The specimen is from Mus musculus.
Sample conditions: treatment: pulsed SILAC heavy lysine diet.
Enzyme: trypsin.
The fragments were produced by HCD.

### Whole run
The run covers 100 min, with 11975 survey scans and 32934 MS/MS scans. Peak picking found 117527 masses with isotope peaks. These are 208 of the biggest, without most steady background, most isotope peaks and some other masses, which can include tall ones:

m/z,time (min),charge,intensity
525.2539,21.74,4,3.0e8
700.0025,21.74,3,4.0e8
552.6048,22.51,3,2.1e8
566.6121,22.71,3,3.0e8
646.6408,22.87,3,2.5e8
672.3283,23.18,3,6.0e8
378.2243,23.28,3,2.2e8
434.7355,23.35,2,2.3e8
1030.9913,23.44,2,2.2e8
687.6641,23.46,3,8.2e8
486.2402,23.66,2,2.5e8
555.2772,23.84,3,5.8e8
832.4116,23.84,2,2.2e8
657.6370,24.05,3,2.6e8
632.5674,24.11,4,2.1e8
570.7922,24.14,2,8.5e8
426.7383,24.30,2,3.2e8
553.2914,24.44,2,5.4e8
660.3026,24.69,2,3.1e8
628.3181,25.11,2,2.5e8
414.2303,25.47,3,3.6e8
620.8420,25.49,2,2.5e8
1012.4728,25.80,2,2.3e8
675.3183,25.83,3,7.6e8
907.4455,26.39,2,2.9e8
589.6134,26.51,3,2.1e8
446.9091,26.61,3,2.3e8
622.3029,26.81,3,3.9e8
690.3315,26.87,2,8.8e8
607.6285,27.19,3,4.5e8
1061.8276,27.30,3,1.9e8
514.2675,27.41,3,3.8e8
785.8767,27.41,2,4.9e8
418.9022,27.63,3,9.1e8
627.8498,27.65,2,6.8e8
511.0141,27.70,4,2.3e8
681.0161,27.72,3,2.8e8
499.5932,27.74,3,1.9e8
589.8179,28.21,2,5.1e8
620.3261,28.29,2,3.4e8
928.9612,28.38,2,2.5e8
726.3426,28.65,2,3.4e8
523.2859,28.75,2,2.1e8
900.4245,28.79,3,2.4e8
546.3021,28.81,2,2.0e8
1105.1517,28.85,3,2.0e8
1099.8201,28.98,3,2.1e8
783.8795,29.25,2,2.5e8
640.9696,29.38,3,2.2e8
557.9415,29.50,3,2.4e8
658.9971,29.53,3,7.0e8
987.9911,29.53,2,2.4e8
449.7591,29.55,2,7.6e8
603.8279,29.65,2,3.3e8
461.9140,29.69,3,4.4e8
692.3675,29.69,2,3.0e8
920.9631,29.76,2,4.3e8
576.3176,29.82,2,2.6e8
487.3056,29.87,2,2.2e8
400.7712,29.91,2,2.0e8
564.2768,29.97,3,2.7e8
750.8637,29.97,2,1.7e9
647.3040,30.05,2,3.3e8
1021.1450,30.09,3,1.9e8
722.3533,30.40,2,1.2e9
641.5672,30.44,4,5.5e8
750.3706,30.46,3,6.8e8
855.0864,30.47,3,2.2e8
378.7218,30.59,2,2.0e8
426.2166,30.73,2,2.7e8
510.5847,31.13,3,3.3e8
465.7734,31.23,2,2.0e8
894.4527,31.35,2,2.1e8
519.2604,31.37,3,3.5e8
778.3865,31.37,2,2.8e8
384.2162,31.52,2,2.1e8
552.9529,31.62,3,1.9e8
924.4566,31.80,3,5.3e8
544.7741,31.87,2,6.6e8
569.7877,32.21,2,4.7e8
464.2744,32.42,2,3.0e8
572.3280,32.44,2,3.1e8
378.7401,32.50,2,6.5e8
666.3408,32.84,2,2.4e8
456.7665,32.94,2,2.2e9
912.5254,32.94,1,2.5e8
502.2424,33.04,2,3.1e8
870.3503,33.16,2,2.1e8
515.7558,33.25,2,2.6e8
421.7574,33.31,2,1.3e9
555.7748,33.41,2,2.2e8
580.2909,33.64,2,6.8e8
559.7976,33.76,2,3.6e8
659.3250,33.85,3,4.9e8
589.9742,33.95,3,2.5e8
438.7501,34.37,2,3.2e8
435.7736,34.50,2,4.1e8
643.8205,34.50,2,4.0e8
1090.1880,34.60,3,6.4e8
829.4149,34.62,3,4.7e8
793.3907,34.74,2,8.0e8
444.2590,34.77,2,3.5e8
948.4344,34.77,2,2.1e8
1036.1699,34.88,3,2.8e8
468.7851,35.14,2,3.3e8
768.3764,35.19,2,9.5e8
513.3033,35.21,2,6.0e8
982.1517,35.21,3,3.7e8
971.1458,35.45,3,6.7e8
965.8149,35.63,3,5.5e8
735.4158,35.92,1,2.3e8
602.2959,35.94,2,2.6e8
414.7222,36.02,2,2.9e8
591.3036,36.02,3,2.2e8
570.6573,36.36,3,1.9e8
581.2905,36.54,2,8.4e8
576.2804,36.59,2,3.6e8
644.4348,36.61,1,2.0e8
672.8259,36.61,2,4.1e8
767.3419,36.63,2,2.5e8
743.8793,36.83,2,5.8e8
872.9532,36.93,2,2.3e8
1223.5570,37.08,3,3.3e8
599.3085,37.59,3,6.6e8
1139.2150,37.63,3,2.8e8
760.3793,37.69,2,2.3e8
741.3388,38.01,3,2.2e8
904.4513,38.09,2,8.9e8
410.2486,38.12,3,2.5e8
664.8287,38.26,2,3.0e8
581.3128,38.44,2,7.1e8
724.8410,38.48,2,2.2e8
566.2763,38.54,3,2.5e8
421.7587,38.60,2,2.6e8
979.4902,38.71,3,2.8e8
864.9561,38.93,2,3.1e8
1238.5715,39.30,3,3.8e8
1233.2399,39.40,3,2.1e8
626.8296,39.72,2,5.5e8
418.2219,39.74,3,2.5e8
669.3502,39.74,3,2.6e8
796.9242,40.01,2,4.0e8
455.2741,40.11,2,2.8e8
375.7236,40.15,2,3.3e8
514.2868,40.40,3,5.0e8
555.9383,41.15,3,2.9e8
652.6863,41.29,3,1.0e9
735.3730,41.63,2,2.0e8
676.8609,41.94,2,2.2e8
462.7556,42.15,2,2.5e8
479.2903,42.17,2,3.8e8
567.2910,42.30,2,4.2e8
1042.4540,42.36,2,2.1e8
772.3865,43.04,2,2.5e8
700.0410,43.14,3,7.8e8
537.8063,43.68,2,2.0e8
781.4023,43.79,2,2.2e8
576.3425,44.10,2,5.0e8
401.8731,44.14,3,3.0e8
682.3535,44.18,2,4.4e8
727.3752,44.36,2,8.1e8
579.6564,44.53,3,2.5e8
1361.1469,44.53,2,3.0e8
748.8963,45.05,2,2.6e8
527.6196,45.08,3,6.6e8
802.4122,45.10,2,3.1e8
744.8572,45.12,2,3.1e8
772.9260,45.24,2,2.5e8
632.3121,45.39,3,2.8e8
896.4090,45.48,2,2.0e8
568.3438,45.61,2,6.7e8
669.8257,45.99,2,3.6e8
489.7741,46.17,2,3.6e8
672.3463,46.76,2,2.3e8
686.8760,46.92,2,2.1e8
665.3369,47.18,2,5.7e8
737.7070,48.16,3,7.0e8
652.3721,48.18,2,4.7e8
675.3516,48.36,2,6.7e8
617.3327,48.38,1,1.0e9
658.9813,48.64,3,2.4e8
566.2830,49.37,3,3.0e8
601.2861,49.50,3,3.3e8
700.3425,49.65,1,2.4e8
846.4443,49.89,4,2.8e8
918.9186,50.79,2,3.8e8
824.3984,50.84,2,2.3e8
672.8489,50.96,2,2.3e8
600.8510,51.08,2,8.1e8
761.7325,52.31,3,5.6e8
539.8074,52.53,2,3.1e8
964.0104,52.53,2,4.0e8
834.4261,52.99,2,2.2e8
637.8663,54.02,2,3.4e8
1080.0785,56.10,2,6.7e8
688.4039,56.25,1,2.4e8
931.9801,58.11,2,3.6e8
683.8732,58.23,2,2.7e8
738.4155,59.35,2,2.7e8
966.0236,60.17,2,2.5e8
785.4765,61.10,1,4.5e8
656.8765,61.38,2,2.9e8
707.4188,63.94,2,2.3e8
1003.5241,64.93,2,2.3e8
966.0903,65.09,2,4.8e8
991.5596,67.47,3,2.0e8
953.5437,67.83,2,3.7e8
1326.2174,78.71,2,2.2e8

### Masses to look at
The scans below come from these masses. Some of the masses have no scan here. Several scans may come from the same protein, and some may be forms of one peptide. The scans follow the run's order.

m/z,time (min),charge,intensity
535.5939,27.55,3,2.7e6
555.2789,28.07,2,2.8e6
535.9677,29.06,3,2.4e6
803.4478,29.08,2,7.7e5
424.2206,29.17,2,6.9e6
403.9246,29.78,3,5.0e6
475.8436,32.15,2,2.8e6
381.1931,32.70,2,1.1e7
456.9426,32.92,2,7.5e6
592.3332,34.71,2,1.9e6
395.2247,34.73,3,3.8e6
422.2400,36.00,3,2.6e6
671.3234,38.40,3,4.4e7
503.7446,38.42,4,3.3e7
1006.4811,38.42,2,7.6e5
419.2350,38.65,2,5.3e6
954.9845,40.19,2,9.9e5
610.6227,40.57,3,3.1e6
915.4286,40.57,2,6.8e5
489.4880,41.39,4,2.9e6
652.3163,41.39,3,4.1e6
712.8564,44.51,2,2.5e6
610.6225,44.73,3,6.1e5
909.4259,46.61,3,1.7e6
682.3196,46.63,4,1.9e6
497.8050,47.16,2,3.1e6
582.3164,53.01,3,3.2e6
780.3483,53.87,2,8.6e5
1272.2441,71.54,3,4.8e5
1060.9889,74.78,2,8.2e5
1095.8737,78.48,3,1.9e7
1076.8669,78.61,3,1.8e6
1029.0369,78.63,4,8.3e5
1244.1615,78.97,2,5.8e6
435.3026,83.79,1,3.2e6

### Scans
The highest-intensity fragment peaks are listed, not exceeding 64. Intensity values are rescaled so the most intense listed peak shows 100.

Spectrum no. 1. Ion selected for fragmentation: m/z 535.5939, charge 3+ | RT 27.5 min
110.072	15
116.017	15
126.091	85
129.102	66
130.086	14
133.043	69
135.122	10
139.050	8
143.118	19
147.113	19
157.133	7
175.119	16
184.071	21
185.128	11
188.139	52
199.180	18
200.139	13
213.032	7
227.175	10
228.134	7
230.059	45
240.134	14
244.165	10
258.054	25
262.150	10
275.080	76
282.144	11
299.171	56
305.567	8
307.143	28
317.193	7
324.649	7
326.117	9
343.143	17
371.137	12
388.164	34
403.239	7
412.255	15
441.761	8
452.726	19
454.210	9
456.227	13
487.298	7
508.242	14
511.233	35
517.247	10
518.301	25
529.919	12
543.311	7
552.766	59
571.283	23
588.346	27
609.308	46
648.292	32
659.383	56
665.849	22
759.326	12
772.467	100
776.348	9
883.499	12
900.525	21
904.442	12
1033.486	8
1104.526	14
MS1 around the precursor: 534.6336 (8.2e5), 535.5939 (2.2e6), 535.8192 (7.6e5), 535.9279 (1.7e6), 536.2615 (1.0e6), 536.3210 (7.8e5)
Marked peaks: 275.080 b2, 133.043 a1, 129.102 y1-H2O, 552.766 y9 2+, 609.308 y10 2+, 511.233 y4, 388.164 b3, 648.292 y5, 307.143 y2, 258.054 b2-NH3, 665.849 y11 2+, 452.726 y7 2+, 147.113 y1, 199.180 internal-LL-CO, 412.255 internal-NLLA, 110.072 immonium H, 130.086 y1-NH3, 1104.526 y9, 508.242 y8-H2O 2+, 200.139 internal-NL-CO, 371.137 b3-NH3, 904.442 y7, 529.919 prec-NH3 3+, 759.326 y6-NH3, 185.128 internal-LA, 227.175 internal-LL, 517.247 y8 2+, 454.210 y3, 776.348 y6, 1033.486 y8, 228.134 internal-NL, 324.649 y5 2+, 157.133 internal-LA-CO
Candidate: C(cam)NLLAEKQHGFC(cam)K, very high, 99%
Protein: Alpha-2-HS-glycoprotein (Ahsg, P29699)

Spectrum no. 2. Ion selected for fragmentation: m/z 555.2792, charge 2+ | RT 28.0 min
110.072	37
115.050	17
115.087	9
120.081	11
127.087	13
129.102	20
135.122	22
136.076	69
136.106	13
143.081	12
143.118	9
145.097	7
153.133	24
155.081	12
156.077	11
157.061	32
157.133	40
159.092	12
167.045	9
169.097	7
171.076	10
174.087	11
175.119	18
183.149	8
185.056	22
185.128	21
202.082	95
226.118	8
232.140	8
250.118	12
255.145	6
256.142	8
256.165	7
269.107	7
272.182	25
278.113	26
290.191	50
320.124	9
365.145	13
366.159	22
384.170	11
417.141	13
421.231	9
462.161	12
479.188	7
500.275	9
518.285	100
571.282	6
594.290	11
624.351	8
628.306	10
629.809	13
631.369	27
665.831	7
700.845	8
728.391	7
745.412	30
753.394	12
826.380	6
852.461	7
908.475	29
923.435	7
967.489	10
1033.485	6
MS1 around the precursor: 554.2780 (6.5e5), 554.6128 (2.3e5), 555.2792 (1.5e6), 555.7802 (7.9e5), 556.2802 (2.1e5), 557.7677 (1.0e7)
Marked peaks: 518.285 y4, 202.082 b2, 136.076 immonium Y, 290.191 y2, 110.072 immonium H, 745.412 y6, 908.475 y7, 631.369 y5, 278.113 internal-NY, 272.182 y2-H2O, 153.133 y1, 135.122 y1-H2O, 185.056 b2-NH3, 366.159 internal-PMH, 136.106 y1-NH3, 365.145 b3, 462.161 b4-NH3, 250.118 internal-NY-CO, 174.087 a2, 500.275 y4-H2O, 421.231 y3, 479.188 b4, 728.391 y6-NH3, 269.107 internal-MH
Candidate: SNYNLPMHK(+6), very high, 99%
Protein: Large ribosomal subunit protein uL4 (Rpl4, Q9D8E6)

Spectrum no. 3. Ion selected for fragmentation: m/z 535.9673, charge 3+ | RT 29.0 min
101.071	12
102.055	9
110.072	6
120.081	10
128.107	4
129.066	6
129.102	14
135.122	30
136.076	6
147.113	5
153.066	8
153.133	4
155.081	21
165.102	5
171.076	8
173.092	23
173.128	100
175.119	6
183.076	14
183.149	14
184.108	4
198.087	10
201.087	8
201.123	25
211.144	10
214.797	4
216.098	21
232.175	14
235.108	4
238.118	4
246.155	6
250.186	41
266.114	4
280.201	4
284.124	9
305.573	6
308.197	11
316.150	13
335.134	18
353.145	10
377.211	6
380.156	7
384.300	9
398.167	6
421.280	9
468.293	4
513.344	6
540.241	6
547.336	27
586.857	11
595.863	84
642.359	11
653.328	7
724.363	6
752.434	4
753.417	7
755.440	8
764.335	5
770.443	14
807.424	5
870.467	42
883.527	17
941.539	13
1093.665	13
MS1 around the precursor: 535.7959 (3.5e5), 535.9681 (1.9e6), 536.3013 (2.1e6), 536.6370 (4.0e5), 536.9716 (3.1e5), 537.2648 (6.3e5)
Marked peaks: 595.863 y10 2+, 250.186 y2, 135.122 y1-H2O, 547.336 y9 2+, 173.092 a2, 883.527 y7, 232.175 y2-H2O, 183.076 b2-H2O, 770.443 y6, 1093.665 y9, 101.071 immonium Q, 586.857 y10-H2O 2+, 308.197 internal-PPI, 384.300 y3, 102.055 a1, 421.280 internal-PPII, 284.124 b3-H2O, 201.087 b2, 753.417 y6-NH3, 377.211 y6-NH3 2+, 398.167 b4-H2O, 513.344 y4, 752.434 y6-H2O, 153.133 y1
Candidate: EATNPPIIQEEK(+6)PK(+6), very high, 99%
Protein: Protein disulfide-isomerase A3 (Pdia3, P27773)

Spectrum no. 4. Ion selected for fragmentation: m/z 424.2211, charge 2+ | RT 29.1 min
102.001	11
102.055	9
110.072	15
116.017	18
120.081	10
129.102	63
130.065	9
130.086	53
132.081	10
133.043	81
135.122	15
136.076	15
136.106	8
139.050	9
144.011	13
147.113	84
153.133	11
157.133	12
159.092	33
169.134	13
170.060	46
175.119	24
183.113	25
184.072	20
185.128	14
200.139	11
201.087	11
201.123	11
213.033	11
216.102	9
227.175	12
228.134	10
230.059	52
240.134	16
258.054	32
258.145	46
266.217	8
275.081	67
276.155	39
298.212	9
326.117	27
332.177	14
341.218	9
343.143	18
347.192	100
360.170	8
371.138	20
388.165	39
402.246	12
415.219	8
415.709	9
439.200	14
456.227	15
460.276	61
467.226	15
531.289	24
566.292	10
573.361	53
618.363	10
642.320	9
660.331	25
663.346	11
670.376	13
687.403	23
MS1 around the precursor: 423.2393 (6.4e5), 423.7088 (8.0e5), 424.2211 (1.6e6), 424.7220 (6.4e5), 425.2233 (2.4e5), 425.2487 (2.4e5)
Compared with scan 1, this peptide measures about 757.33 Da lighter. Shared peaks include scan 1's b2, b3 and y1. Moved by the same mass: scan 1's y8 to 276.155 (y2 here), y9 to 347.192 (y3 here).
Marked peaks: 347.192 y3, 147.113 y1, 133.043 a1, 275.081 b2, 129.102 y1-H2O, 460.276 y4, 573.361 y5, 130.086 y1-NH3, 258.145 y2-H2O, 388.165 b3, 276.155 y2, 258.054 b2-NH3, 687.403 y6, 371.138 b3-NH3, 185.128 internal-LA, 670.376 y6-NH3, 227.175 internal-LL, 157.133 internal-LA-CO, 201.087 internal-AE, 200.139 internal-NL-CO, 228.134 internal-NL, 102.055 immonium E, 415.709 prec-NH3 2+, 298.212 internal-LLA, 341.218 internal-NLL, 360.170 a3, 415.219 prec-H2O 2+
Candidate: C(cam)NLLAEK, very high, 99%
Protein: Alpha-2-HS-glycoprotein (Ahsg, P29699)

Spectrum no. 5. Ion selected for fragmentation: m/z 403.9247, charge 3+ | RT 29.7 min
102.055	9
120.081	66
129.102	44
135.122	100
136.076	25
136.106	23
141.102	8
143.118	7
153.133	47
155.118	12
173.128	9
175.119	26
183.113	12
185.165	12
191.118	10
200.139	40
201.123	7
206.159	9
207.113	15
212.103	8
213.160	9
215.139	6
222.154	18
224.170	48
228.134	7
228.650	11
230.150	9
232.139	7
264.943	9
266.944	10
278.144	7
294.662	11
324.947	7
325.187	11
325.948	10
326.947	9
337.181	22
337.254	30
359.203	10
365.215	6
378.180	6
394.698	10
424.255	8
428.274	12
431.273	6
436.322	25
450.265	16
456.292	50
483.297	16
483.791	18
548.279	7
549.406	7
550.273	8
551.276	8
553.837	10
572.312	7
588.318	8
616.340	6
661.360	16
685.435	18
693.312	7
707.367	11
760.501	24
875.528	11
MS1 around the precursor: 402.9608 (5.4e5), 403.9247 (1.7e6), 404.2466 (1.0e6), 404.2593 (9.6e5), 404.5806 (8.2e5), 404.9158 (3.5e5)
Marked peaks: 135.122 y1-H2O, 224.170 y2, 153.133 y1, 337.254 y3, 436.322 y4, 760.501 y7, 136.106 y1-NH3, 337.181 internal-SK(+6)D, 661.360 b6, 450.265 b4, 183.113 b2-H2O, 875.528 y8, 325.187 internal-PNI, 206.159 y2-H2O, 173.128 a2, 424.255 internal-PNIV, 549.406 y5, 201.123 b2
Candidate: LSK(+6)DPNIVIAK(+6), very high, 99%
Protein: Protein disulfide-isomerase A3 (Pdia3, P27773)

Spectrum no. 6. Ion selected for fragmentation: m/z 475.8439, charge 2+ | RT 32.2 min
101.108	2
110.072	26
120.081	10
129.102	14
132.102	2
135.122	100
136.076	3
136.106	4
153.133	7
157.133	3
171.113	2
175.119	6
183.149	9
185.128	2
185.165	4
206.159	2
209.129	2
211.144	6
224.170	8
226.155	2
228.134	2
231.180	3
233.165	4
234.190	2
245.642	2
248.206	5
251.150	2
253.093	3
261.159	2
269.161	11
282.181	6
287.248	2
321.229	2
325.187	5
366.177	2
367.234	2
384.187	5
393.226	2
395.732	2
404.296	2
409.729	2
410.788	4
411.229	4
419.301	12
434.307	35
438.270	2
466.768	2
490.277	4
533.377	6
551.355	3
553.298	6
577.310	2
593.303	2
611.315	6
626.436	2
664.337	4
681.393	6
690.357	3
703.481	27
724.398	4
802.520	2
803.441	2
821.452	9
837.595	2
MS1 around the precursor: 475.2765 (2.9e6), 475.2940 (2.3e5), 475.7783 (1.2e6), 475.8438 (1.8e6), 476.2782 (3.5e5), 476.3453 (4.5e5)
Marked peaks: 135.122 y1-H2O, 434.307 y4, 703.481 y7, 419.301 y8 2+, 224.170 y2, 153.133 y1, 282.181 internal-PLA, 533.377 y5, 248.206 b2, 410.788 y8-NH3 2+, 136.106 y1-NH3, 231.180 b2-NH3, 367.234 internal-GIVP, 837.595 y8, 206.159 y2-H2O, 404.296 internal-K(+6)GIV
Candidate: LK(+6)GIVPLAK(+6), very high, 99%
Protein: Protein disulfide-isomerase A3 (Pdia3, P27773)

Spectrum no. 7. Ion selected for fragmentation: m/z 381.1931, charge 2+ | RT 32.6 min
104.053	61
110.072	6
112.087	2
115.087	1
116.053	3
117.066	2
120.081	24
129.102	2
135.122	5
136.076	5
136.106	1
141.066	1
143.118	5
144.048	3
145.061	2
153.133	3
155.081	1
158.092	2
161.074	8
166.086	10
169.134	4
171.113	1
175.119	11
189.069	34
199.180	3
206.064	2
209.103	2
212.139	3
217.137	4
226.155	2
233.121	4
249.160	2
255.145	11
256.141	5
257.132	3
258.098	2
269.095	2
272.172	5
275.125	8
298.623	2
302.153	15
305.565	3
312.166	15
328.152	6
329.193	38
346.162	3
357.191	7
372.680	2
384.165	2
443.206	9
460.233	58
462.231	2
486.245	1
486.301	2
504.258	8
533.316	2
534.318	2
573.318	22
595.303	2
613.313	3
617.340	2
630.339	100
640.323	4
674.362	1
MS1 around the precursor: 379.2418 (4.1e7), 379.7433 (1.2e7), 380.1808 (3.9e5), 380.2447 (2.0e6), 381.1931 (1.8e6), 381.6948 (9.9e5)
Marked peaks: 630.339 y6, 104.053 immonium M, 189.069 b2, 573.318 y5, 302.153 internal-AMV, 175.119 y1, 255.145 y2-NH3, 161.074 a2, 272.172 y2, 613.313 y6-NH3, 158.092 y1-NH3, 372.680 prec-NH3 2+, 112.087 immonium R-NH3
Candidate: MGAMVPR, high, 85%; or none of these, very low, 15%
Protein: H-2 class I histocompatibility antigen, D-K alpha chain (H2-D1, P14426)

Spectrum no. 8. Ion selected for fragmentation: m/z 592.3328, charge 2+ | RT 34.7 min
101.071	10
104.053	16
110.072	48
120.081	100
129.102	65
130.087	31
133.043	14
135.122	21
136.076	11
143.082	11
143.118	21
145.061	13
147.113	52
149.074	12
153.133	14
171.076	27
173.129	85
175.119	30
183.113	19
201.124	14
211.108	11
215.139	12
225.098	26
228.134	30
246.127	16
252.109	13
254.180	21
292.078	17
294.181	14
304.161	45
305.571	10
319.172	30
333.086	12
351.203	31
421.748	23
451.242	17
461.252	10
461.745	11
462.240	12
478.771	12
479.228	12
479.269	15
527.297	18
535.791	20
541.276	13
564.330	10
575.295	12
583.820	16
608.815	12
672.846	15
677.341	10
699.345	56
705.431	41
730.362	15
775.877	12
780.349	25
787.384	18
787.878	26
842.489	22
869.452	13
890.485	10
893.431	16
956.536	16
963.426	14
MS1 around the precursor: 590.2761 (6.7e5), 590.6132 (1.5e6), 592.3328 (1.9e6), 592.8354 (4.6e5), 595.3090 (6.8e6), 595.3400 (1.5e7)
Marked peaks: 120.081 immonium F, 129.102 y1-H2O, 147.113 y1, 110.072 immonium H, 705.431 y6, 130.087 y1-NH3, 351.203 y3, 228.134 b2, 421.748 y7 2+, 842.489 y7, 535.791 y9 2+, 956.536 y8, 583.820 prec-NH3 2+, 294.181 y2, 478.771 y8 2+, 575.295 b5-NH3, 211.108 b2-NH3, 101.071 immonium Q, 890.485 b8, 461.252 y4-H2O
Candidate: LNNHLLQGFK, very high, 99%
Protein: Alpha-2-HS-glycoprotein (Ahsg, P29699)

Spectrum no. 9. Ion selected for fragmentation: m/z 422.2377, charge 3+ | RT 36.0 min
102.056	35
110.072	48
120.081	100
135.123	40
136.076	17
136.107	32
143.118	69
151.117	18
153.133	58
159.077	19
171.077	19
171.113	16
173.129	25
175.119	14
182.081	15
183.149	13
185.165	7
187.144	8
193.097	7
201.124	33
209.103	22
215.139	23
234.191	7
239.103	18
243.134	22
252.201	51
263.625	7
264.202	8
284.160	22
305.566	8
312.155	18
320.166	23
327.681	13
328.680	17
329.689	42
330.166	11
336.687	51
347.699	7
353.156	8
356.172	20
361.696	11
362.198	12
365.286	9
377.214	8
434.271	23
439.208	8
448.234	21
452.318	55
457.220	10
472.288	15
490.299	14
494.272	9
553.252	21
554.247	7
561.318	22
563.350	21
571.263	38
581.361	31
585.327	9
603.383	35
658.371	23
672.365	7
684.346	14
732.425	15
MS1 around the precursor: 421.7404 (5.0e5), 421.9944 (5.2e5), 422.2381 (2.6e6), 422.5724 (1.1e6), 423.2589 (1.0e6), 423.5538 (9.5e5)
Marked peaks: 120.081 immonium F, 153.133 y1, 452.318 y4, 252.201 y2, 110.072 immonium H, 135.123 y1-H2O, 571.263 b5, 102.056 immonium E, 136.107 y1-NH3, 581.361 y5, 563.350 y5-H2O, 553.252 b5-H2O, 356.172 b3, 312.155 internal-IES-H2O, 684.346 b6, 183.149 y3 2+, 330.166 internal-IES, 457.220 b4, 365.286 y3, 439.208 b4-H2O, 353.156 internal-HTN, 234.191 y2-H2O
Candidate: FAHTNIESLVK(+6), very high, 99%
Protein: Protein disulfide-isomerase A3 (Pdia3, P27773)

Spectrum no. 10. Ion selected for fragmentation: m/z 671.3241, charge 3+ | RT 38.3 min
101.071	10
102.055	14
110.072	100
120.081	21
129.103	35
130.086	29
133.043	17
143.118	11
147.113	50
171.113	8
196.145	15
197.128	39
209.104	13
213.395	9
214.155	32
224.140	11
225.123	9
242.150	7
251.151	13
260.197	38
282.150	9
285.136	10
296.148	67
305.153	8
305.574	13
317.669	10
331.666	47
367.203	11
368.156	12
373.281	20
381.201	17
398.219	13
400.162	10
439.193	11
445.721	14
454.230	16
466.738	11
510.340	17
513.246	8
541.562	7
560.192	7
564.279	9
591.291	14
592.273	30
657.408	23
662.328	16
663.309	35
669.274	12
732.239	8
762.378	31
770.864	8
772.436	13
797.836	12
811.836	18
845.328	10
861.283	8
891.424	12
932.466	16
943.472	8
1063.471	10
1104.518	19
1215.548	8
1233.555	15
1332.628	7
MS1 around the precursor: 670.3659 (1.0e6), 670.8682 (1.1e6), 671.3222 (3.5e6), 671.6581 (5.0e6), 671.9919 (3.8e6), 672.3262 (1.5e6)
Marked peaks: 110.072 immonium H, 296.148 b5-H2O 2+, 147.113 y1, 331.666 b6-H2O 2+, 260.197 y2, 129.103 y1-H2O, 663.309 b6-NH3, 214.155 a2, 762.378 b7-NH3, 592.273 b5-NH3, 130.086 y1-NH3, 657.408 y5, 120.081 immonium F, 373.281 y3, 1104.518 y9, 811.836 b14-NH3 2+, 133.043 immonium C(cam), 381.201 b7-H2O 2+, 510.340 y4, 932.466 y7, 662.328 b6-H2O, 454.230 b4-H2O, 1233.555 y10, 445.721 b8-H2O 2+, 102.055 immonium E, 591.291 b5-H2O, 251.151 internal-HI, 209.104 internal-HA, 772.436 y6, 398.219 internal-FHI, 368.156 internal-TEH, 669.274 b12-H2O 2+, 891.424 b8-NH3, 224.140 b2-H2O, 439.193 internal-TEHA, 143.118 internal-AV-CO, 466.738 y7 2+, 101.071 a1, 1063.471 b10-NH3, 400.162 internal-DFH, 285.136 internal-FH, 225.123 b2-NH3, 171.113 internal-AV, 770.864 y13 2+, 513.246 internal-DFHI, 1215.548 y10-H2O, 305.153 b5 2+, 560.192 internal-C(cam)DFH, 1332.628 y11, 242.150 b2
Candidate: QLTEHAVEGDC(cam)DFHILK, very high, 99%
Protein: Alpha-2-HS-glycoprotein (Ahsg, P29699)

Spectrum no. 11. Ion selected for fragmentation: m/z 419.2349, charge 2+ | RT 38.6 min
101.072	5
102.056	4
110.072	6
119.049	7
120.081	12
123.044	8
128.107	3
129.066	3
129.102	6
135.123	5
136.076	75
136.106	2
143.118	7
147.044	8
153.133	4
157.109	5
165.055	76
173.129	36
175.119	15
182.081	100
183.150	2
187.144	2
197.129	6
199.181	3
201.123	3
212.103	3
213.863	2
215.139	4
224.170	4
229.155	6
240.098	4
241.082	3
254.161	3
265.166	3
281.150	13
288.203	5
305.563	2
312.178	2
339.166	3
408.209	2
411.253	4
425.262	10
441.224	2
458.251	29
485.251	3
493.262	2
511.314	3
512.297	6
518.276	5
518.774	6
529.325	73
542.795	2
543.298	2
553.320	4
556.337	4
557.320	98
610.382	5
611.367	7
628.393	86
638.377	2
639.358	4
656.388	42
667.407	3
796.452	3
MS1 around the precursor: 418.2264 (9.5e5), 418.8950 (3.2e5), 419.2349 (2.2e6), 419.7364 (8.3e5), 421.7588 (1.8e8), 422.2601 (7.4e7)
Marked peaks: 182.081 y1, 557.320 b5, 628.393 a6, 136.076 immonium Y, 529.325 a5, 656.388 b6, 458.251 b4, 281.150 y2, 120.081 immonium F, 639.358 b6-NH3, 254.161 b2, 441.224 b4-NH3, 638.377 b6-H2O
Candidate: RPFGVVY, high, 90%
Protein: Alpha-2-HS-glycoprotein (Ahsg, P29699)

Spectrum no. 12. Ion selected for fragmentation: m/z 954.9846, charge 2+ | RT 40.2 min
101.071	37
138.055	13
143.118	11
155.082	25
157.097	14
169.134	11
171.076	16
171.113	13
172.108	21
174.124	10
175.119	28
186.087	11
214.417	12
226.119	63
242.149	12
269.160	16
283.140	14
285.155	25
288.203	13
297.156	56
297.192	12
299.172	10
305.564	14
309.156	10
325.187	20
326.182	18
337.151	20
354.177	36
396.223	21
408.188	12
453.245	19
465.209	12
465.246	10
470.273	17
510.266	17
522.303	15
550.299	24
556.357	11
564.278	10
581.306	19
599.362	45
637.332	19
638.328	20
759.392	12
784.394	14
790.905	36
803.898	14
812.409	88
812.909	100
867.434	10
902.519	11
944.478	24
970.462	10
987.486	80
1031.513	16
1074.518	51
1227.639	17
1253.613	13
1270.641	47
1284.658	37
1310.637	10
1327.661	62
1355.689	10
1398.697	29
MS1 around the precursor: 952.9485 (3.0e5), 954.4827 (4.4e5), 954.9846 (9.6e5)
Marked peaks: 101.071 immonium Q, 175.119 y1, 285.155 b3, 638.328 b8, 581.306 b7, 510.266 b6, 157.097 b2, 288.203 y2, 564.278 b7-NH3, 867.434 y17-NH3 2+
Candidate: VGQPGAAGPVSPMC(cam)PGRIR selected as M+2, moderate, 80%; or none of these, very low, 20%
Protein: Alpha-2-HS-glycoprotein (Ahsg, P29699), if the peptide is right

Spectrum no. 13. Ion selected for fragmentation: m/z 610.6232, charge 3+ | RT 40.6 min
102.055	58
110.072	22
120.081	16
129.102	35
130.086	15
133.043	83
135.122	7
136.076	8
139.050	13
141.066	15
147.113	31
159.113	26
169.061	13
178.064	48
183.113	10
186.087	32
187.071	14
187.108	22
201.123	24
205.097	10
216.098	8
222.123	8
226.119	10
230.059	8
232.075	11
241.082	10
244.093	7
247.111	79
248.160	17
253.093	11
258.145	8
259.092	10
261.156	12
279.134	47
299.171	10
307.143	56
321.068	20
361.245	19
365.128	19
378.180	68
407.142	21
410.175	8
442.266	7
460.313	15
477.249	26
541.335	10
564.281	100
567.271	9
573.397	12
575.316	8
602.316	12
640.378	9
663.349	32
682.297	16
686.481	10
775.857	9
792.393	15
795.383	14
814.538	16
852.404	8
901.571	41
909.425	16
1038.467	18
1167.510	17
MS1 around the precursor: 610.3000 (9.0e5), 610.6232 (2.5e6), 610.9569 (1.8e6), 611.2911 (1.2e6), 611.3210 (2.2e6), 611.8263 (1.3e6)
Marked peaks: 564.281 y5, 133.043 immonium C(cam), 378.180 y3, 102.055 immonium E, 307.143 y2, 129.102 y1-H2O, 663.349 y6, 186.087 b2, 147.113 y1, 477.249 y4, 110.072 immonium H, 1038.467 b10, 1167.510 b11, 682.297 b6, 909.425 b9, 792.393 y7, 130.086 y1-NH3, 795.383 b7, 169.061 b2-NH3, 299.171 b3, 567.271 b5, 258.145 internal-SVA, 852.404 b8, 244.093 internal-GGE
Candidate: ANLMHN(deam)LGGEEVSVAC(cam)K, very high, 98%
Protein: Alpha-2-HS-glycoprotein (Ahsg, P29699)

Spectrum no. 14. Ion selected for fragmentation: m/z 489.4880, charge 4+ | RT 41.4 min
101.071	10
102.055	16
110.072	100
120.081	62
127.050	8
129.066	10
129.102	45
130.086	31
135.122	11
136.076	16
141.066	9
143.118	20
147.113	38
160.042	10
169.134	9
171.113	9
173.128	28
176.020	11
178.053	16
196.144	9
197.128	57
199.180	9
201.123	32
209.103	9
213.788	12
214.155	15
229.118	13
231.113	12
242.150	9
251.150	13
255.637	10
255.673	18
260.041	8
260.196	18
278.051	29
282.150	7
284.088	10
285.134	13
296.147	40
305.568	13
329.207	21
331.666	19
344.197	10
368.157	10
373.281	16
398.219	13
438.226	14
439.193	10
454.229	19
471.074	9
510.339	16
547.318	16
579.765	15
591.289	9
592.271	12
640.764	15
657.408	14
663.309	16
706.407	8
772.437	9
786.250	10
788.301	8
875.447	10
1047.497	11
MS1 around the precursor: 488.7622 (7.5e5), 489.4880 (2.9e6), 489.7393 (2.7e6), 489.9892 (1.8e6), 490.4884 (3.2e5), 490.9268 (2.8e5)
Against scan 10, this peptide measures about 57.03 Da lighter. Shared peaks include scan 10's b2, y1, y2, y3, y4, y5 and y6. Shifted by that mass, divided by the ion's charge: that scan's y7 to 875.447, y7 2+ to 438.226, y9 to 1047.497.
Marked peaks: 110.072 immonium H, 120.081 immonium F, 129.102 y1-H2O, 296.147 b5-H2O 2+, 147.113 y1, 201.123 internal-VE-CO, 130.086 y1-NH3, 329.207 y5 2+, 143.118 internal-AV-CO, 454.229 b4-H2O, 331.666 b6-H2O 2+, 255.673 y4 2+, 260.196 y2, 102.055 immonium E, 510.339 y4, 373.281 y3, 663.309 b6-NH3, 579.765 y10-H2O 2+, 640.764 b12-H2O 2+, 214.155 a2, 657.408 y5, 438.226 y7 2+, 398.219 internal-FHI, 229.118 internal-VE, 251.150 internal-HI, 285.134 internal-FH, 592.271 b5-NH3, 1047.497 y9, 875.447 y7, 101.071 a1, 368.157 internal-TEH, 439.193 internal-TEHA, 242.150 b2, 591.289 b5-H2O, 209.103 internal-HA, 772.437 y6, 171.113 internal-AV
Candidate: QLTEHAVEGDCDFHILK, very high, 99%
Protein: Alpha-2-HS-glycoprotein (Ahsg, P29699)

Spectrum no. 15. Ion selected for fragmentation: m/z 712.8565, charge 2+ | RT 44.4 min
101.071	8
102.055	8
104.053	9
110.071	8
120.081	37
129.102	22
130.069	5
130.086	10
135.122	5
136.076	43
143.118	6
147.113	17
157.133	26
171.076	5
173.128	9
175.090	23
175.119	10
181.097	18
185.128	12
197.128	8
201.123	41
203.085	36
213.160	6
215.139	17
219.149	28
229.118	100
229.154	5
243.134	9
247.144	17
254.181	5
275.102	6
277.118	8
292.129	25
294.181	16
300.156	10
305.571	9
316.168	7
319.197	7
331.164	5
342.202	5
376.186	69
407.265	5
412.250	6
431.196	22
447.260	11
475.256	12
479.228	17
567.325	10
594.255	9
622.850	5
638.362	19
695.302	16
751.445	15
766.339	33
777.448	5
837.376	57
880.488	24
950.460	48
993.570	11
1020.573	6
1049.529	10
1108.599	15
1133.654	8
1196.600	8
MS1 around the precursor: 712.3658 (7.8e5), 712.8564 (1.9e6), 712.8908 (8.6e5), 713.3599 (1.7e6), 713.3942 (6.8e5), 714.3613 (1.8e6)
Marked peaks: 229.118 b2, 376.186 b3, 837.376 y8, 950.460 y9, 201.123 a2, 120.081 immonium F, 766.339 y7, 219.149 internal-FV-CO, 157.133 internal-IA-CO, 129.102 y1-H2O, 479.228 y4, 147.113 y1, 247.144 internal-FV, 695.302 y6, 475.256 b4, 185.128 internal-IA, 447.260 a4, 1049.529 y10, 130.086 y1-NH3, 594.255 y5, 102.055 immonium E, 1196.600 y11, 277.118 internal-EF, 319.197 y3, 213.160 internal-VI
Candidate: VEFVIAATDC(cam)TAK, very high, 99%
Protein: Alpha-2-HS-glycoprotein (Ahsg, P29699)

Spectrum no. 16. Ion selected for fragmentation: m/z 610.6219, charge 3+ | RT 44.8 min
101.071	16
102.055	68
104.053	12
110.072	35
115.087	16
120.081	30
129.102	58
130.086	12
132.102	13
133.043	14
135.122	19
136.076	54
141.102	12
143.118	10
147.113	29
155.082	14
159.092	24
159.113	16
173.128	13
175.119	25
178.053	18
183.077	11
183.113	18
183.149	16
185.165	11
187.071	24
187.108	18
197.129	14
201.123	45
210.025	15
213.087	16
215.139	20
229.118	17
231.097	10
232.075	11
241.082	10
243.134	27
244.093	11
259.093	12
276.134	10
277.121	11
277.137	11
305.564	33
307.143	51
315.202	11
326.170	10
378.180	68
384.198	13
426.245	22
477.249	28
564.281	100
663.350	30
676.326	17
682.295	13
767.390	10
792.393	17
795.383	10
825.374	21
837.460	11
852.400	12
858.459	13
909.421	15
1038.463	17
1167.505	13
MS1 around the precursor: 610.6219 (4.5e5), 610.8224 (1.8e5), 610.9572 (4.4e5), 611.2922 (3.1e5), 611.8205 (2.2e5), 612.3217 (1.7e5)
The same precursor as scan 13, but 4 min later. A modification may sit on another residue here, which would move the fragments between the two sites. Recurring here: that scan's b11, y1, y2, y3, y4, y5, y6 and y7.
Marked peaks: 564.281 y5, 102.055 immonium E, 378.180 y3, 129.102 y1-H2O, 307.143 y2, 110.072 immonium H, 663.350 y6, 147.113 y1, 477.249 y4, 187.071 b2, 792.393 y7, 1038.463 b10, 909.421 b9, 133.043 immonium C(cam), 1167.505 b11, 682.295 b6, 130.086 y1-NH3, 852.400 b8, 104.053 immonium M, 244.093 internal-GGE, 795.383 b7, 767.390 a7
Candidate: AN(deam)LMHNLGGEEVSVAC(cam)K, high, 95%
Protein: Alpha-2-HS-glycoprotein (Ahsg, P29699)

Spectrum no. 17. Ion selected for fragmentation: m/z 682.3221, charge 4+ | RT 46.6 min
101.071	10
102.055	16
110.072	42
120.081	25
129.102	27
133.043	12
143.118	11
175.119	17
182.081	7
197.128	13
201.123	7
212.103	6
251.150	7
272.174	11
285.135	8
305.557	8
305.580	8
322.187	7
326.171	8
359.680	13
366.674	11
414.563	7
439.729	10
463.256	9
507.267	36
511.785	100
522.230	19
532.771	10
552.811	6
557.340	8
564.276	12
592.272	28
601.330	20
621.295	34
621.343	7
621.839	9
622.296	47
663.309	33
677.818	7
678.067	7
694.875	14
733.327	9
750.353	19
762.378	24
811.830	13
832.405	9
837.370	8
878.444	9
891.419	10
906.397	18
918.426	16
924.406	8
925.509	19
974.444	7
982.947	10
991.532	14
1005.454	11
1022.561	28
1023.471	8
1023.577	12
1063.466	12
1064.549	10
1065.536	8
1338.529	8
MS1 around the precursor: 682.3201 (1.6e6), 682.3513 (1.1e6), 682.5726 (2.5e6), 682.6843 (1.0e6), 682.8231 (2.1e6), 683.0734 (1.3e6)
Marked peaks: 622.296 y5, 110.072 immonium H, 507.267 y4, 663.309 b6, 592.272 b5, 120.081 immonium F, 762.378 b7, 750.353 y6, 175.119 y1, 918.426 y15 2+, 102.055 immonium E, 694.875 y11 2+, 991.532 y8, 197.128 a2, 811.830 b14 2+, 564.276 a5, 133.043 immonium C(cam), 1063.466 b10, 366.674 y6-H2O 2+, 982.947 y16 2+, 439.729 y7 2+, 891.419 b8, 101.071 immonium Q, 832.405 y13 2+, 878.444 y7, 621.839 y10 2+ iso1, 733.327 y6-NH3, 285.135 internal-FH, 1338.529 b12, 326.171 b3, 1023.471 y17-H2O 2+, 414.563 y10 3+, 621.343 y10 2+, 251.150 internal-HI, 322.187 y2, 974.444 y16-NH3 2+, 678.067 prec-NH3 4+, 677.818 prec-H2O 4+, 552.811 y9 2+
Candidate: (pyro)-QLTEHAVEGDC(cam)DFHILKQDGQFR, very high, 99%
Protein: Alpha-2-HS-glycoprotein (Ahsg, P29699)

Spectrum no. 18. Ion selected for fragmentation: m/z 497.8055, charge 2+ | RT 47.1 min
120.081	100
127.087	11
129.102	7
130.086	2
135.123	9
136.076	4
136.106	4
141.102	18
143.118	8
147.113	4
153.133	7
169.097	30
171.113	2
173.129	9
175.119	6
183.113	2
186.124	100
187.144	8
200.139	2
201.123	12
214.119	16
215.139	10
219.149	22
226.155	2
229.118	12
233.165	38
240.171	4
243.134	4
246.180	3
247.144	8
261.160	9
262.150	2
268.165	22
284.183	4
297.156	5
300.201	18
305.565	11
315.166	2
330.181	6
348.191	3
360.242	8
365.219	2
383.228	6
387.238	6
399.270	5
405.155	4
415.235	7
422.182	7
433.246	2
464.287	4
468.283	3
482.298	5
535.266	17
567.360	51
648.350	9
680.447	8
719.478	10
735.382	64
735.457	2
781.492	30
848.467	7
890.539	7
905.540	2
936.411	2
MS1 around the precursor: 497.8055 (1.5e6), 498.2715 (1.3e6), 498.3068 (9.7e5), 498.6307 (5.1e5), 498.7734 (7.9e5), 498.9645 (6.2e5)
Marked peaks: 120.081 immonium F, 186.124 a2, 567.360 y5, 781.492 y7, 169.097 internal-PA, 268.165 internal-PAV, 219.149 internal-VF-CO, 141.102 internal-PA-CO, 300.201 y2, 214.119 b2, 201.123 internal-VT, 215.139 internal-TL, 173.129 internal-VT-CO, 135.123 y1-H2O, 143.118 internal-AV-CO, 187.144 internal-TL-CO, 680.447 y6, 247.144 internal-VF, 153.133 y1, 415.235 internal-PAVF, 383.228 internal-TLPA, 399.270 y3, 297.156 b3-H2O, 136.106 y1-NH3, 284.183 y5 2+, 171.113 internal-AV, 315.166 b3, 183.113 internal-VT-H2O
Candidate: NVTLPAVFK(+6), very high, 99%
Protein: Large ribosomal subunit protein uL4 (Rpl4, Q9D8E6)

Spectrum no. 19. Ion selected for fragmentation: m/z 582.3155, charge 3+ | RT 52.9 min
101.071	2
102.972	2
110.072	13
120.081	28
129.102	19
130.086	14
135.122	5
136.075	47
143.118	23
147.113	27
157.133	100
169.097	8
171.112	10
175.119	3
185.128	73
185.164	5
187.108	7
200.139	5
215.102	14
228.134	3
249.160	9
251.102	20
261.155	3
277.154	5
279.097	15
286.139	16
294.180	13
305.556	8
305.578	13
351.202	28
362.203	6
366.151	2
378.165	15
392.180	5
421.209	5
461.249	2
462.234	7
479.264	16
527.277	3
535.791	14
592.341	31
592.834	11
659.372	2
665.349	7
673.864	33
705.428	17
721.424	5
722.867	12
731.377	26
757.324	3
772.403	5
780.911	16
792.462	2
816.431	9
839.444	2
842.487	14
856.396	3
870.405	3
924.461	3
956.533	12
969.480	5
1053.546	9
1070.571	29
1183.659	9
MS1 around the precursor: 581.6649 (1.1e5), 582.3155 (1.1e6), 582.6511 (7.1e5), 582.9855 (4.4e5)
Compared with scan 8, the neutral mass is about 561.27 Da heavier. Shared peaks include that scan's y1, y2, y3, y6, y7, y8 and y9 2+.
Marked peaks: 157.133 a2, 185.128 b2, 136.075 immonium Y, 673.864 y11 2+, 592.341 y5, 1070.571 y9, 120.081 immonium F, 351.202 y3, 147.113 y1, 731.377 y12 2+, 143.118 internal-AV-CO, 251.102 internal-DY-CO, 129.102 y1-H2O, 705.428 y6, 286.139 internal-AVD, 780.911 y13 2+, 479.264 y4, 378.165 internal-VDY, 279.097 internal-DY, 842.487 y7, 215.102 internal-VD, 130.086 y1-NH3, 535.791 y9 2+, 110.072 immonium H, 294.180 y2, 722.867 y12-NH3 2+, 956.533 y8, 171.112 internal-AV, 1183.659 y10, 1053.546 y9-NH3, 816.431 y14 2+, 665.349 y11-NH3 2+, 462.234 y4-NH3, 187.108 internal-VD-CO, 392.180 internal-DYL, 200.139 internal-LN-CO, 277.154 y2-NH3, 527.277 y9-NH3 2+, 228.134 internal-LN, 366.151 internal-NNH, 461.249 y4-H2O, 101.071 immonium Q
Candidate: LAVDYLNNHLLQGFK, very high, 99%
Protein: Alpha-2-HS-glycoprotein (Ahsg, P29699)

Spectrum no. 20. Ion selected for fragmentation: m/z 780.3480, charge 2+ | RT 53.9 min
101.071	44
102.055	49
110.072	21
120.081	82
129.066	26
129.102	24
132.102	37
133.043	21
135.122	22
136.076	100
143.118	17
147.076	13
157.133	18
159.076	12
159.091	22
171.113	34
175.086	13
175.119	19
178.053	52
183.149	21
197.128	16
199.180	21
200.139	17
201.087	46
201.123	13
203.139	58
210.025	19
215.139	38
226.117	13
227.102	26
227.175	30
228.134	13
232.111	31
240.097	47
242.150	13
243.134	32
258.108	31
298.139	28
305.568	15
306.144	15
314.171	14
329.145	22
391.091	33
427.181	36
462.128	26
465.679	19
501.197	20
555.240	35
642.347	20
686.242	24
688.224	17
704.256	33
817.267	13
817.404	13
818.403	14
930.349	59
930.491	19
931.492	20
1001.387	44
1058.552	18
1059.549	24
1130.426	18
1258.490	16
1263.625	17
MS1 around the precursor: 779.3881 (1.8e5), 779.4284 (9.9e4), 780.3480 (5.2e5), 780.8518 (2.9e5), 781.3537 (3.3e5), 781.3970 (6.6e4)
Marked peaks: 930.349 b8, 203.139 y2, 102.055 a1, 1001.387 b9, 101.071 immonium Q, 215.139 a2, 132.102 y1, 427.181 internal-PEAE, 555.240 internal-PEAEQ, 704.256 b6, 391.091 internal-C(cam)DD, 243.134 b2, 298.139 internal-PEA, 462.128 internal-AC(cam)DD, 686.242 b6-H2O, 329.145 internal-AEQ, 133.043 immonium C(cam), 1130.426 b10, 1258.490 b11, 314.171 b3
Candidate: ELAC(cam)DDPEAEQVAL, very high, 99%
Protein: Alpha-2-HS-glycoprotein (Ahsg, P29699)

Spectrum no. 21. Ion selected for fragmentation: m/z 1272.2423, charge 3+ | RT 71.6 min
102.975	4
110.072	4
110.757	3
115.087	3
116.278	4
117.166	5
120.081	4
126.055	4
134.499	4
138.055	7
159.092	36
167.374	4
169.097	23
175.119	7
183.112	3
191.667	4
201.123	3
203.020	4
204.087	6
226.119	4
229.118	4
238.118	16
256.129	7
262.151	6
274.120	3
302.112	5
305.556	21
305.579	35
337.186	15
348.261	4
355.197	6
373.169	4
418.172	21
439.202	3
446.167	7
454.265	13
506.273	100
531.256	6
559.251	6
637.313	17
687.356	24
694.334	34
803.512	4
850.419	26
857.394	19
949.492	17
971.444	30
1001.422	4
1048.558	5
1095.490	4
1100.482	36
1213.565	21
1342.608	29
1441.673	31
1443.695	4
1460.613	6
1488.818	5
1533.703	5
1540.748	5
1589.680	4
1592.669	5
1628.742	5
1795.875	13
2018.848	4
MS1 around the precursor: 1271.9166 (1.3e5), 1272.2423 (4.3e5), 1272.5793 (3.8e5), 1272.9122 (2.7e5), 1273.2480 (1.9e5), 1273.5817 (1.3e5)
Marked peaks: no ion series assigned
Candidate: unassigned

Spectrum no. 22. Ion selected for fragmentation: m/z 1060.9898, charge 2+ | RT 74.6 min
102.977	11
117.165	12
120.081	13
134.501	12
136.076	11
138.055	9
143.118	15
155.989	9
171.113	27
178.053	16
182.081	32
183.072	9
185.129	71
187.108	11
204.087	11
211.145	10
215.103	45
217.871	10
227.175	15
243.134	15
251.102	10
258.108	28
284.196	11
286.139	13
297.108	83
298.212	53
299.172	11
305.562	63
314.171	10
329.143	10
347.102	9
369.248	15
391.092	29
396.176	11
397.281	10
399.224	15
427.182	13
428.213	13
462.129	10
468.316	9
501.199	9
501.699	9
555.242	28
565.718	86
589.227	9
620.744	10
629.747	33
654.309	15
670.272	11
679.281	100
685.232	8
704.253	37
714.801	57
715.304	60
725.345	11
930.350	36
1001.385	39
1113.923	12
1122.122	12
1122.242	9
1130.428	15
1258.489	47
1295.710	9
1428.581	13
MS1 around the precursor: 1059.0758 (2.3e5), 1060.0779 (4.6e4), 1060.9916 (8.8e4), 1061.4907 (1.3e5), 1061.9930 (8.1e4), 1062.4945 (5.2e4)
Compared with scan 20, this peptide measures about 561.28 Da heavier. The peaks in common include that scan's b2, b3, b6, b8, b9, b10 and b11.
Marked peaks: 297.108 y2, 298.212 internal-ALL, 1258.489 b11, 1001.385 b9, 704.253 b6, 930.350 b8, 182.081 y1, 391.092 internal-C(cam)DD, 555.242 internal-PEAEQ, 243.134 b2, 1130.428 b10, 369.248 internal-ALLA, 654.309 internal-PEAEQV, 399.224 internal-LAVD, 427.182 internal-PEAE, 286.139 internal-AVD, 1428.581 b13, 428.213 internal-AEQV, 396.176 y3, 299.172 internal-QVA, 136.076 immonium Y, 284.196 internal-VAL, 314.171 b3, 462.129 internal-AC(cam)DD, 397.281 internal-VALL, 329.143 internal-AEQ, 347.102 internal-AC(cam)D, 589.227 b5
Candidate: ELAC(cam)DDPEAEQVALLAVDY, very high, 98%
Protein: Alpha-2-HS-glycoprotein (Ahsg, P29699)

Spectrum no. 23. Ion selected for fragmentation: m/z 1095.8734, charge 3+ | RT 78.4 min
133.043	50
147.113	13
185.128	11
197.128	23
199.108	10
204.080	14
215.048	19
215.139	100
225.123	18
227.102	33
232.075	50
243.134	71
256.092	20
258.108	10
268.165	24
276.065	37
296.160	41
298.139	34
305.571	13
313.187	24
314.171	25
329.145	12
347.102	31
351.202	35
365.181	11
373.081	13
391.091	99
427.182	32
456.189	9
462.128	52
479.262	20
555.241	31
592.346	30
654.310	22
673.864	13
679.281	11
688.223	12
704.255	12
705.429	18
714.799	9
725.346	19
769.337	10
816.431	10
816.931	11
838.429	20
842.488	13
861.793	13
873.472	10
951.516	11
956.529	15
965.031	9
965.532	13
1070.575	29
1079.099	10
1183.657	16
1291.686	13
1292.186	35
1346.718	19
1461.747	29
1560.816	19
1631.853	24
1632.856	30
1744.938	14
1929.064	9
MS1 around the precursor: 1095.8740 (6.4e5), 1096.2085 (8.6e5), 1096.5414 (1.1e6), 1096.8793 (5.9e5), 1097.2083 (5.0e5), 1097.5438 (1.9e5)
Against scan 22, this peptide measures about 1164.63 Da heavier. Recurring here: scan 22's b2, b3 and b6. Shifted by that mass: scan 22's y1 to 1346.718 (y11 here), y2 to 1461.747 (y12 here), y3 to 1560.816 (y13 here).
Marked peaks: 215.139 a2, 391.091 internal-C(cam)DD, 243.134 b2, 462.128 internal-AC(cam)DD, 133.043 immonium C(cam), 232.075 internal-AC(cam), 296.160 b3-H2O, 276.065 internal-C(cam)D, 351.202 y3, 1292.186 y23 2+ iso1, 298.139 internal-PEA, 227.102 internal-PE, 427.182 internal-PEAE, 555.241 internal-PEAEQ, 347.102 internal-AC(cam)D, 1632.856 y14 iso1, 592.346 y5, 1461.747 y12, 1070.575 y9, 314.171 b3, 1631.853 y14, 654.310 internal-PEAEQV, 479.262 y4, 1346.718 y11, 1560.816 y13, 225.123 b2-H2O, 705.429 y6, 1183.657 y10, 956.529 y8, 204.080 internal-AC(cam)-CO, 1744.938 y15, 673.864 y11 2+, 842.488 y7, 1291.686 y23 2+, 147.113 y1, 965.532 y17 2+ iso1, 704.255 b6, 329.145 internal-AEQ, 816.931 y14 2+ iso1, 185.128 internal-LA, 258.108 internal-EQ, 816.431 y14 2+, 199.108 internal-PE-CO, 456.189 b4-H2O, 965.031 y17 2+, 1929.064 y17
Candidate: ELAC(cam)DDPEAEQVALLAVDYLNNHLLQGFK, very high, 99%
Protein: Alpha-2-HS-glycoprotein (Ahsg, P29699)

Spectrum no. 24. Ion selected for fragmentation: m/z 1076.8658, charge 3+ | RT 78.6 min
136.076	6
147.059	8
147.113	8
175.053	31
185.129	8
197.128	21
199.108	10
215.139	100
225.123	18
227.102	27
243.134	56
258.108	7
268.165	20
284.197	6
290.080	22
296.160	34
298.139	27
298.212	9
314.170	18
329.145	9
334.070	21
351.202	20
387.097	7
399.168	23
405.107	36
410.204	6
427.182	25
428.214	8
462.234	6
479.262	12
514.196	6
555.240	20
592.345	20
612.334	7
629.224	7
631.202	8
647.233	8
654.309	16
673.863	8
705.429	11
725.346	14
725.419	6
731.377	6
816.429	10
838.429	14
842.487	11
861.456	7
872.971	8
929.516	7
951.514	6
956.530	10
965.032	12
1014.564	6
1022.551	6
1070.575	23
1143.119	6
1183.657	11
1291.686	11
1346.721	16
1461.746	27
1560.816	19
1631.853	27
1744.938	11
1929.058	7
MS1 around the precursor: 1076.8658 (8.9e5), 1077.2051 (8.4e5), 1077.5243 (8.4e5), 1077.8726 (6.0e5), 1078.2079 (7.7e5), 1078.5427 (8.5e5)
Compared with scan 23, the neutral mass is about 57.02 Da lighter. Shared peaks include scan 23's y12, y13, y14, y14 2+, y15, y17, y17 2+ and y23 2+. Moved by the same mass: that scan's b6 to 647.233.
Marked peaks: 215.139 a2, 243.134 b2, 405.107 internal-ACDD, 296.160 b3-H2O, 175.053 internal-AC, 1461.746 y12, 298.139 internal-PEA, 227.102 internal-PE, 1631.853 y14, 427.182 internal-PEAE, 399.168 b4-H2O, 1070.575 y9, 290.080 internal-ACD, 334.070 internal-CDD, 555.240 internal-PEAEQ, 592.345 y5, 351.202 y3, 1560.816 y13, 314.170 b3, 225.123 b2-H2O, 1346.721 y11, 654.309 internal-PEAEQV, 965.032 y17 2+, 479.262 y4, 1291.686 y23 2+, 705.429 y6, 842.487 y7, 1744.938 y15, 1183.657 y10, 956.530 y8, 199.108 internal-PE-CO, 816.429 y14 2+, 329.145 internal-AEQ, 298.212 internal-ALL, 428.214 internal-AEQV, 647.233 b6, 673.863 y11 2+, 147.059 internal-AC-CO, 185.129 internal-LA, 147.113 y1, 872.971 y15 2+, 629.224 b6-H2O, 258.108 internal-EQ, 1929.058 y17, 929.516 y16 2+, 731.377 y12 2+, 284.197 internal-VAL, 1014.564 y18 2+, 136.076 immonium Y, 1143.119 y20 2+, 514.196 b5-H2O, 462.234 y4-NH3
Candidate: ELACDDPEAEQVALLAVDYLNNHLLQGFK, very high, 99%
Protein: Alpha-2-HS-glycoprotein (Ahsg, P29699)

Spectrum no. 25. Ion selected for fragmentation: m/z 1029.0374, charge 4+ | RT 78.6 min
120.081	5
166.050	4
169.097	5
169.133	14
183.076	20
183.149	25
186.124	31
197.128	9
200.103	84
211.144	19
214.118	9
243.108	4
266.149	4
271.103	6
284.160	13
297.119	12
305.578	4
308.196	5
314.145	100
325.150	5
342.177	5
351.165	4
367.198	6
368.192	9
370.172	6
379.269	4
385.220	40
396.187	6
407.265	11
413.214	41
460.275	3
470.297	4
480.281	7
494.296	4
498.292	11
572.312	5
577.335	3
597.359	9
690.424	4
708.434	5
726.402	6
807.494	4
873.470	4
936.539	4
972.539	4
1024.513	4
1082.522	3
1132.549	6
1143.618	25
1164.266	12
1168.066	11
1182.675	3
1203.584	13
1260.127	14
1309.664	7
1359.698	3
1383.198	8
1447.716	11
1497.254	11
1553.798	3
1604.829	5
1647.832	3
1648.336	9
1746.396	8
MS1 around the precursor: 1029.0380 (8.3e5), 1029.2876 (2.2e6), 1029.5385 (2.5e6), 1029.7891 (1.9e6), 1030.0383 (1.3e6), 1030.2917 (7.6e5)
Marked peaks: 314.145 b3, 200.103 b2, 413.214 b4, 385.220 a4, 186.124 internal-NV-CO, 1143.618 y10, 183.149 internal-PL-CO, 183.076 b2-NH3, 211.144 internal-PL, 1260.127 y23 2+, 169.133 internal-VP-CO, 1203.584 y22 2+, 284.160 internal-PVS, 297.119 b3-NH3, 1164.266 y32 3+, 1447.716 y26 2+, 1168.066 y21 2+, 1497.254 y27 2+, 407.265 internal-VPLP, 498.292 internal-PVSTL, 197.128 internal-VP, 214.118 internal-NV, 597.359 internal-PVSTLV, 1648.336 y30 2+ iso1, 1383.198 y25 2+, 1309.664 y24 2+, 1132.549 y20 2+, 396.187 b4-NH3, 308.196 internal-PLP, 572.312 y10 2+, 169.097 internal-PA, 342.177 internal-QNV, 120.081 immonium F, 243.108 internal-QN, 1024.513 y18 2+, 494.296 internal-PLPVS, 266.149 internal-PVS-H2O, 460.275 y4, 1647.832 y30 2+, 1359.698 y12, 1553.798 y28 2+
Candidate: AQNVPLPVSTLVEFVIAATDC(cam)TAKEVTDPAKC(cam)NLLAEK, high, 90%
Protein: Alpha-2-HS-glycoprotein (Ahsg, P29699)

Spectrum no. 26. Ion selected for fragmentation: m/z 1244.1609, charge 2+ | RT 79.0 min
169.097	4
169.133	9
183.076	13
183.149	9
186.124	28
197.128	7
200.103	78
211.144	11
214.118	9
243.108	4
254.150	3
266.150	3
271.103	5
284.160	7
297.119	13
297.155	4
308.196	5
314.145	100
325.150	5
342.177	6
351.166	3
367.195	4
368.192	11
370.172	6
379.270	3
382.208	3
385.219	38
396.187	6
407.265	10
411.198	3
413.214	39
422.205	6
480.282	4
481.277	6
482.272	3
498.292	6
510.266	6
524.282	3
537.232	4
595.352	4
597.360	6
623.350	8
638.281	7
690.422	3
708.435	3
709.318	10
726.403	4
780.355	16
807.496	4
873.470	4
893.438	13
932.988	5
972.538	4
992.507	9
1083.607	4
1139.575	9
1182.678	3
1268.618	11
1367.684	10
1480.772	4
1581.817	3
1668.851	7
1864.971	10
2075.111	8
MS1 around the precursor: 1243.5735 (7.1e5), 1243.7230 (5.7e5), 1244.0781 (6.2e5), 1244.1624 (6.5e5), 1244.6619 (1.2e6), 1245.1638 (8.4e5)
Relative to scan 25, this peptide measures about 1625.81 Da lighter. Shared peaks include that scan's b2, b3 and b4.
Marked peaks: 314.145 b3, 200.103 b2, 413.214 b4, 385.219 a4, 186.124 internal-NV-CO, 780.355 y8, 893.438 y9, 183.076 b2-NH3, 297.119 b3-NH3, 1268.618 y12, 211.144 internal-PL, 709.318 y7, 407.265 internal-VPLP, 1367.684 y13, 1864.971 y18, 183.149 internal-PL-CO, 1139.575 y11, 214.118 internal-NV, 992.507 y10, 169.133 internal-VP-CO, 2075.111 y20, 623.350 b6, 638.281 y6, 1668.851 y16, 197.128 internal-VP, 284.160 internal-PVS, 510.266 b5, 597.360 internal-PVSTLV, 498.292 internal-PVSTL, 396.187 b4-NH3, 422.205 y4, 342.177 internal-QNV, 932.988 y18 2+, 308.196 internal-PLP, 243.108 internal-QN, 595.352 a6, 537.232 y5, 1480.772 y14, 1581.817 y15, 482.272 a5, 266.150 internal-PVS-H2O
Candidate: AQNVPLPVSTLVEFVIAATDCTAK, very high, 99%
Protein: Alpha-2-HS-glycoprotein (Ahsg, P29699)

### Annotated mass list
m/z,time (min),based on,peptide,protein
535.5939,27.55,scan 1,C(cam)NLLAEKQHGFC(cam)K,Ahsg
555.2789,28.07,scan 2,SNYNLPMHK(+6),Rpl4
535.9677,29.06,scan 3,EATNPPIIQEEK(+6)PK(+6),Pdia3
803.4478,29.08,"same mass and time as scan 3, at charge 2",EATNPPIIQEEK(+6)PK(+6),Pdia3
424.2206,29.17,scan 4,C(cam)NLLAEK,Ahsg
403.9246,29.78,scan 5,LSK(+6)DPNIVIAK(+6),Pdia3
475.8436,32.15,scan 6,LK(+6)GIVPLAK(+6),Pdia3
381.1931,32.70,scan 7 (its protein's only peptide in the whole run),MGAMVPR,H2-D1 (rests on one peptide)
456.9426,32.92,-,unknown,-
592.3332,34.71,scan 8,LNNHLLQGFK,Ahsg
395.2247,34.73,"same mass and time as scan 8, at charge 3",LNNHLLQGFK,Ahsg
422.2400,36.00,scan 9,FAHTNIESLVK(+6),Pdia3
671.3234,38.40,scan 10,QLTEHAVEGDC(cam)DFHILK,Ahsg
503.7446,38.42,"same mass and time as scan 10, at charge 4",QLTEHAVEGDC(cam)DFHILK,Ahsg
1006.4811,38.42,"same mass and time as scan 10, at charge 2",QLTEHAVEGDC(cam)DFHILK,Ahsg
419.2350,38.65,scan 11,RPFGVVY,Ahsg
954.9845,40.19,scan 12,VGQPGAAGPVSPMC(cam)PGRIR selected as M+2 (uncertain),"Ahsg, if the peptide is right"
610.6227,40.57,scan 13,ANLMHN(deam)LGGEEVSVAC(cam)K,Ahsg
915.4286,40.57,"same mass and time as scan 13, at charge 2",ANLMHN(deam)LGGEEVSVAC(cam)K,Ahsg
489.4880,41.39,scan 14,QLTEHAVEGDCDFHILK,Ahsg
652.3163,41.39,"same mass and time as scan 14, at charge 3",QLTEHAVEGDCDFHILK,Ahsg
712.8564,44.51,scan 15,VEFVIAATDC(cam)TAK,Ahsg
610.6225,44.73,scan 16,AN(deam)LMHNLGGEEVSVAC(cam)K,Ahsg
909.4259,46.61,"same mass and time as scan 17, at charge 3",(pyro)-QLTEHAVEGDC(cam)DFHILKQDGQFR,Ahsg
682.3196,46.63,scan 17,(pyro)-QLTEHAVEGDC(cam)DFHILKQDGQFR,Ahsg
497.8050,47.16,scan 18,NVTLPAVFK(+6),Rpl4
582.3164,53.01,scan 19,LAVDYLNNHLLQGFK,Ahsg
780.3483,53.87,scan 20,ELAC(cam)DDPEAEQVAL,Ahsg
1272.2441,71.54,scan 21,unknown,-
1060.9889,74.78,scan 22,ELAC(cam)DDPEAEQVALLAVDY,Ahsg
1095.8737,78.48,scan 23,ELAC(cam)DDPEAEQVALLAVDYLNNHLLQGFK,Ahsg
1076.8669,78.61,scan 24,ELACDDPEAEQVALLAVDYLNNHLLQGFK,Ahsg
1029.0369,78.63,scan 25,AQNVPLPVSTLVEFVIAATDC(cam)TAKEVTDPAKC(cam)NLLAEK,Ahsg
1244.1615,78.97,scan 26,AQNVPLPVSTLVEFVIAATDCTAK,Ahsg
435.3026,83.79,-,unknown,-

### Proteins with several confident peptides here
- Scans 1, 4, 8, 10, 11, 13, 14, 15, 16, 17, 19, 20, 22, 23, 24, 25 and 26: 14 peptides of Alpha-2-HS-glycoprotein (Ahsg, P29699). These scans cover residues 29-57, 72-78, 104-126 and 188-248 of its 345 residues. Scan 12 may belong here too.
- Scans 2 and 18: 2 peptides of Large ribosomal subunit protein uL4 (Rpl4, Q9D8E6). These scans cover residues 21-29 and 275-283 of its 419 residues.
- Scans 3, 5, 6 and 9: 4 peptides of Protein disulfide-isomerase A3 (Pdia3, P27773). These scans cover residues 74-82, 184-194, 423-433 and 483-496 of its 505 residues.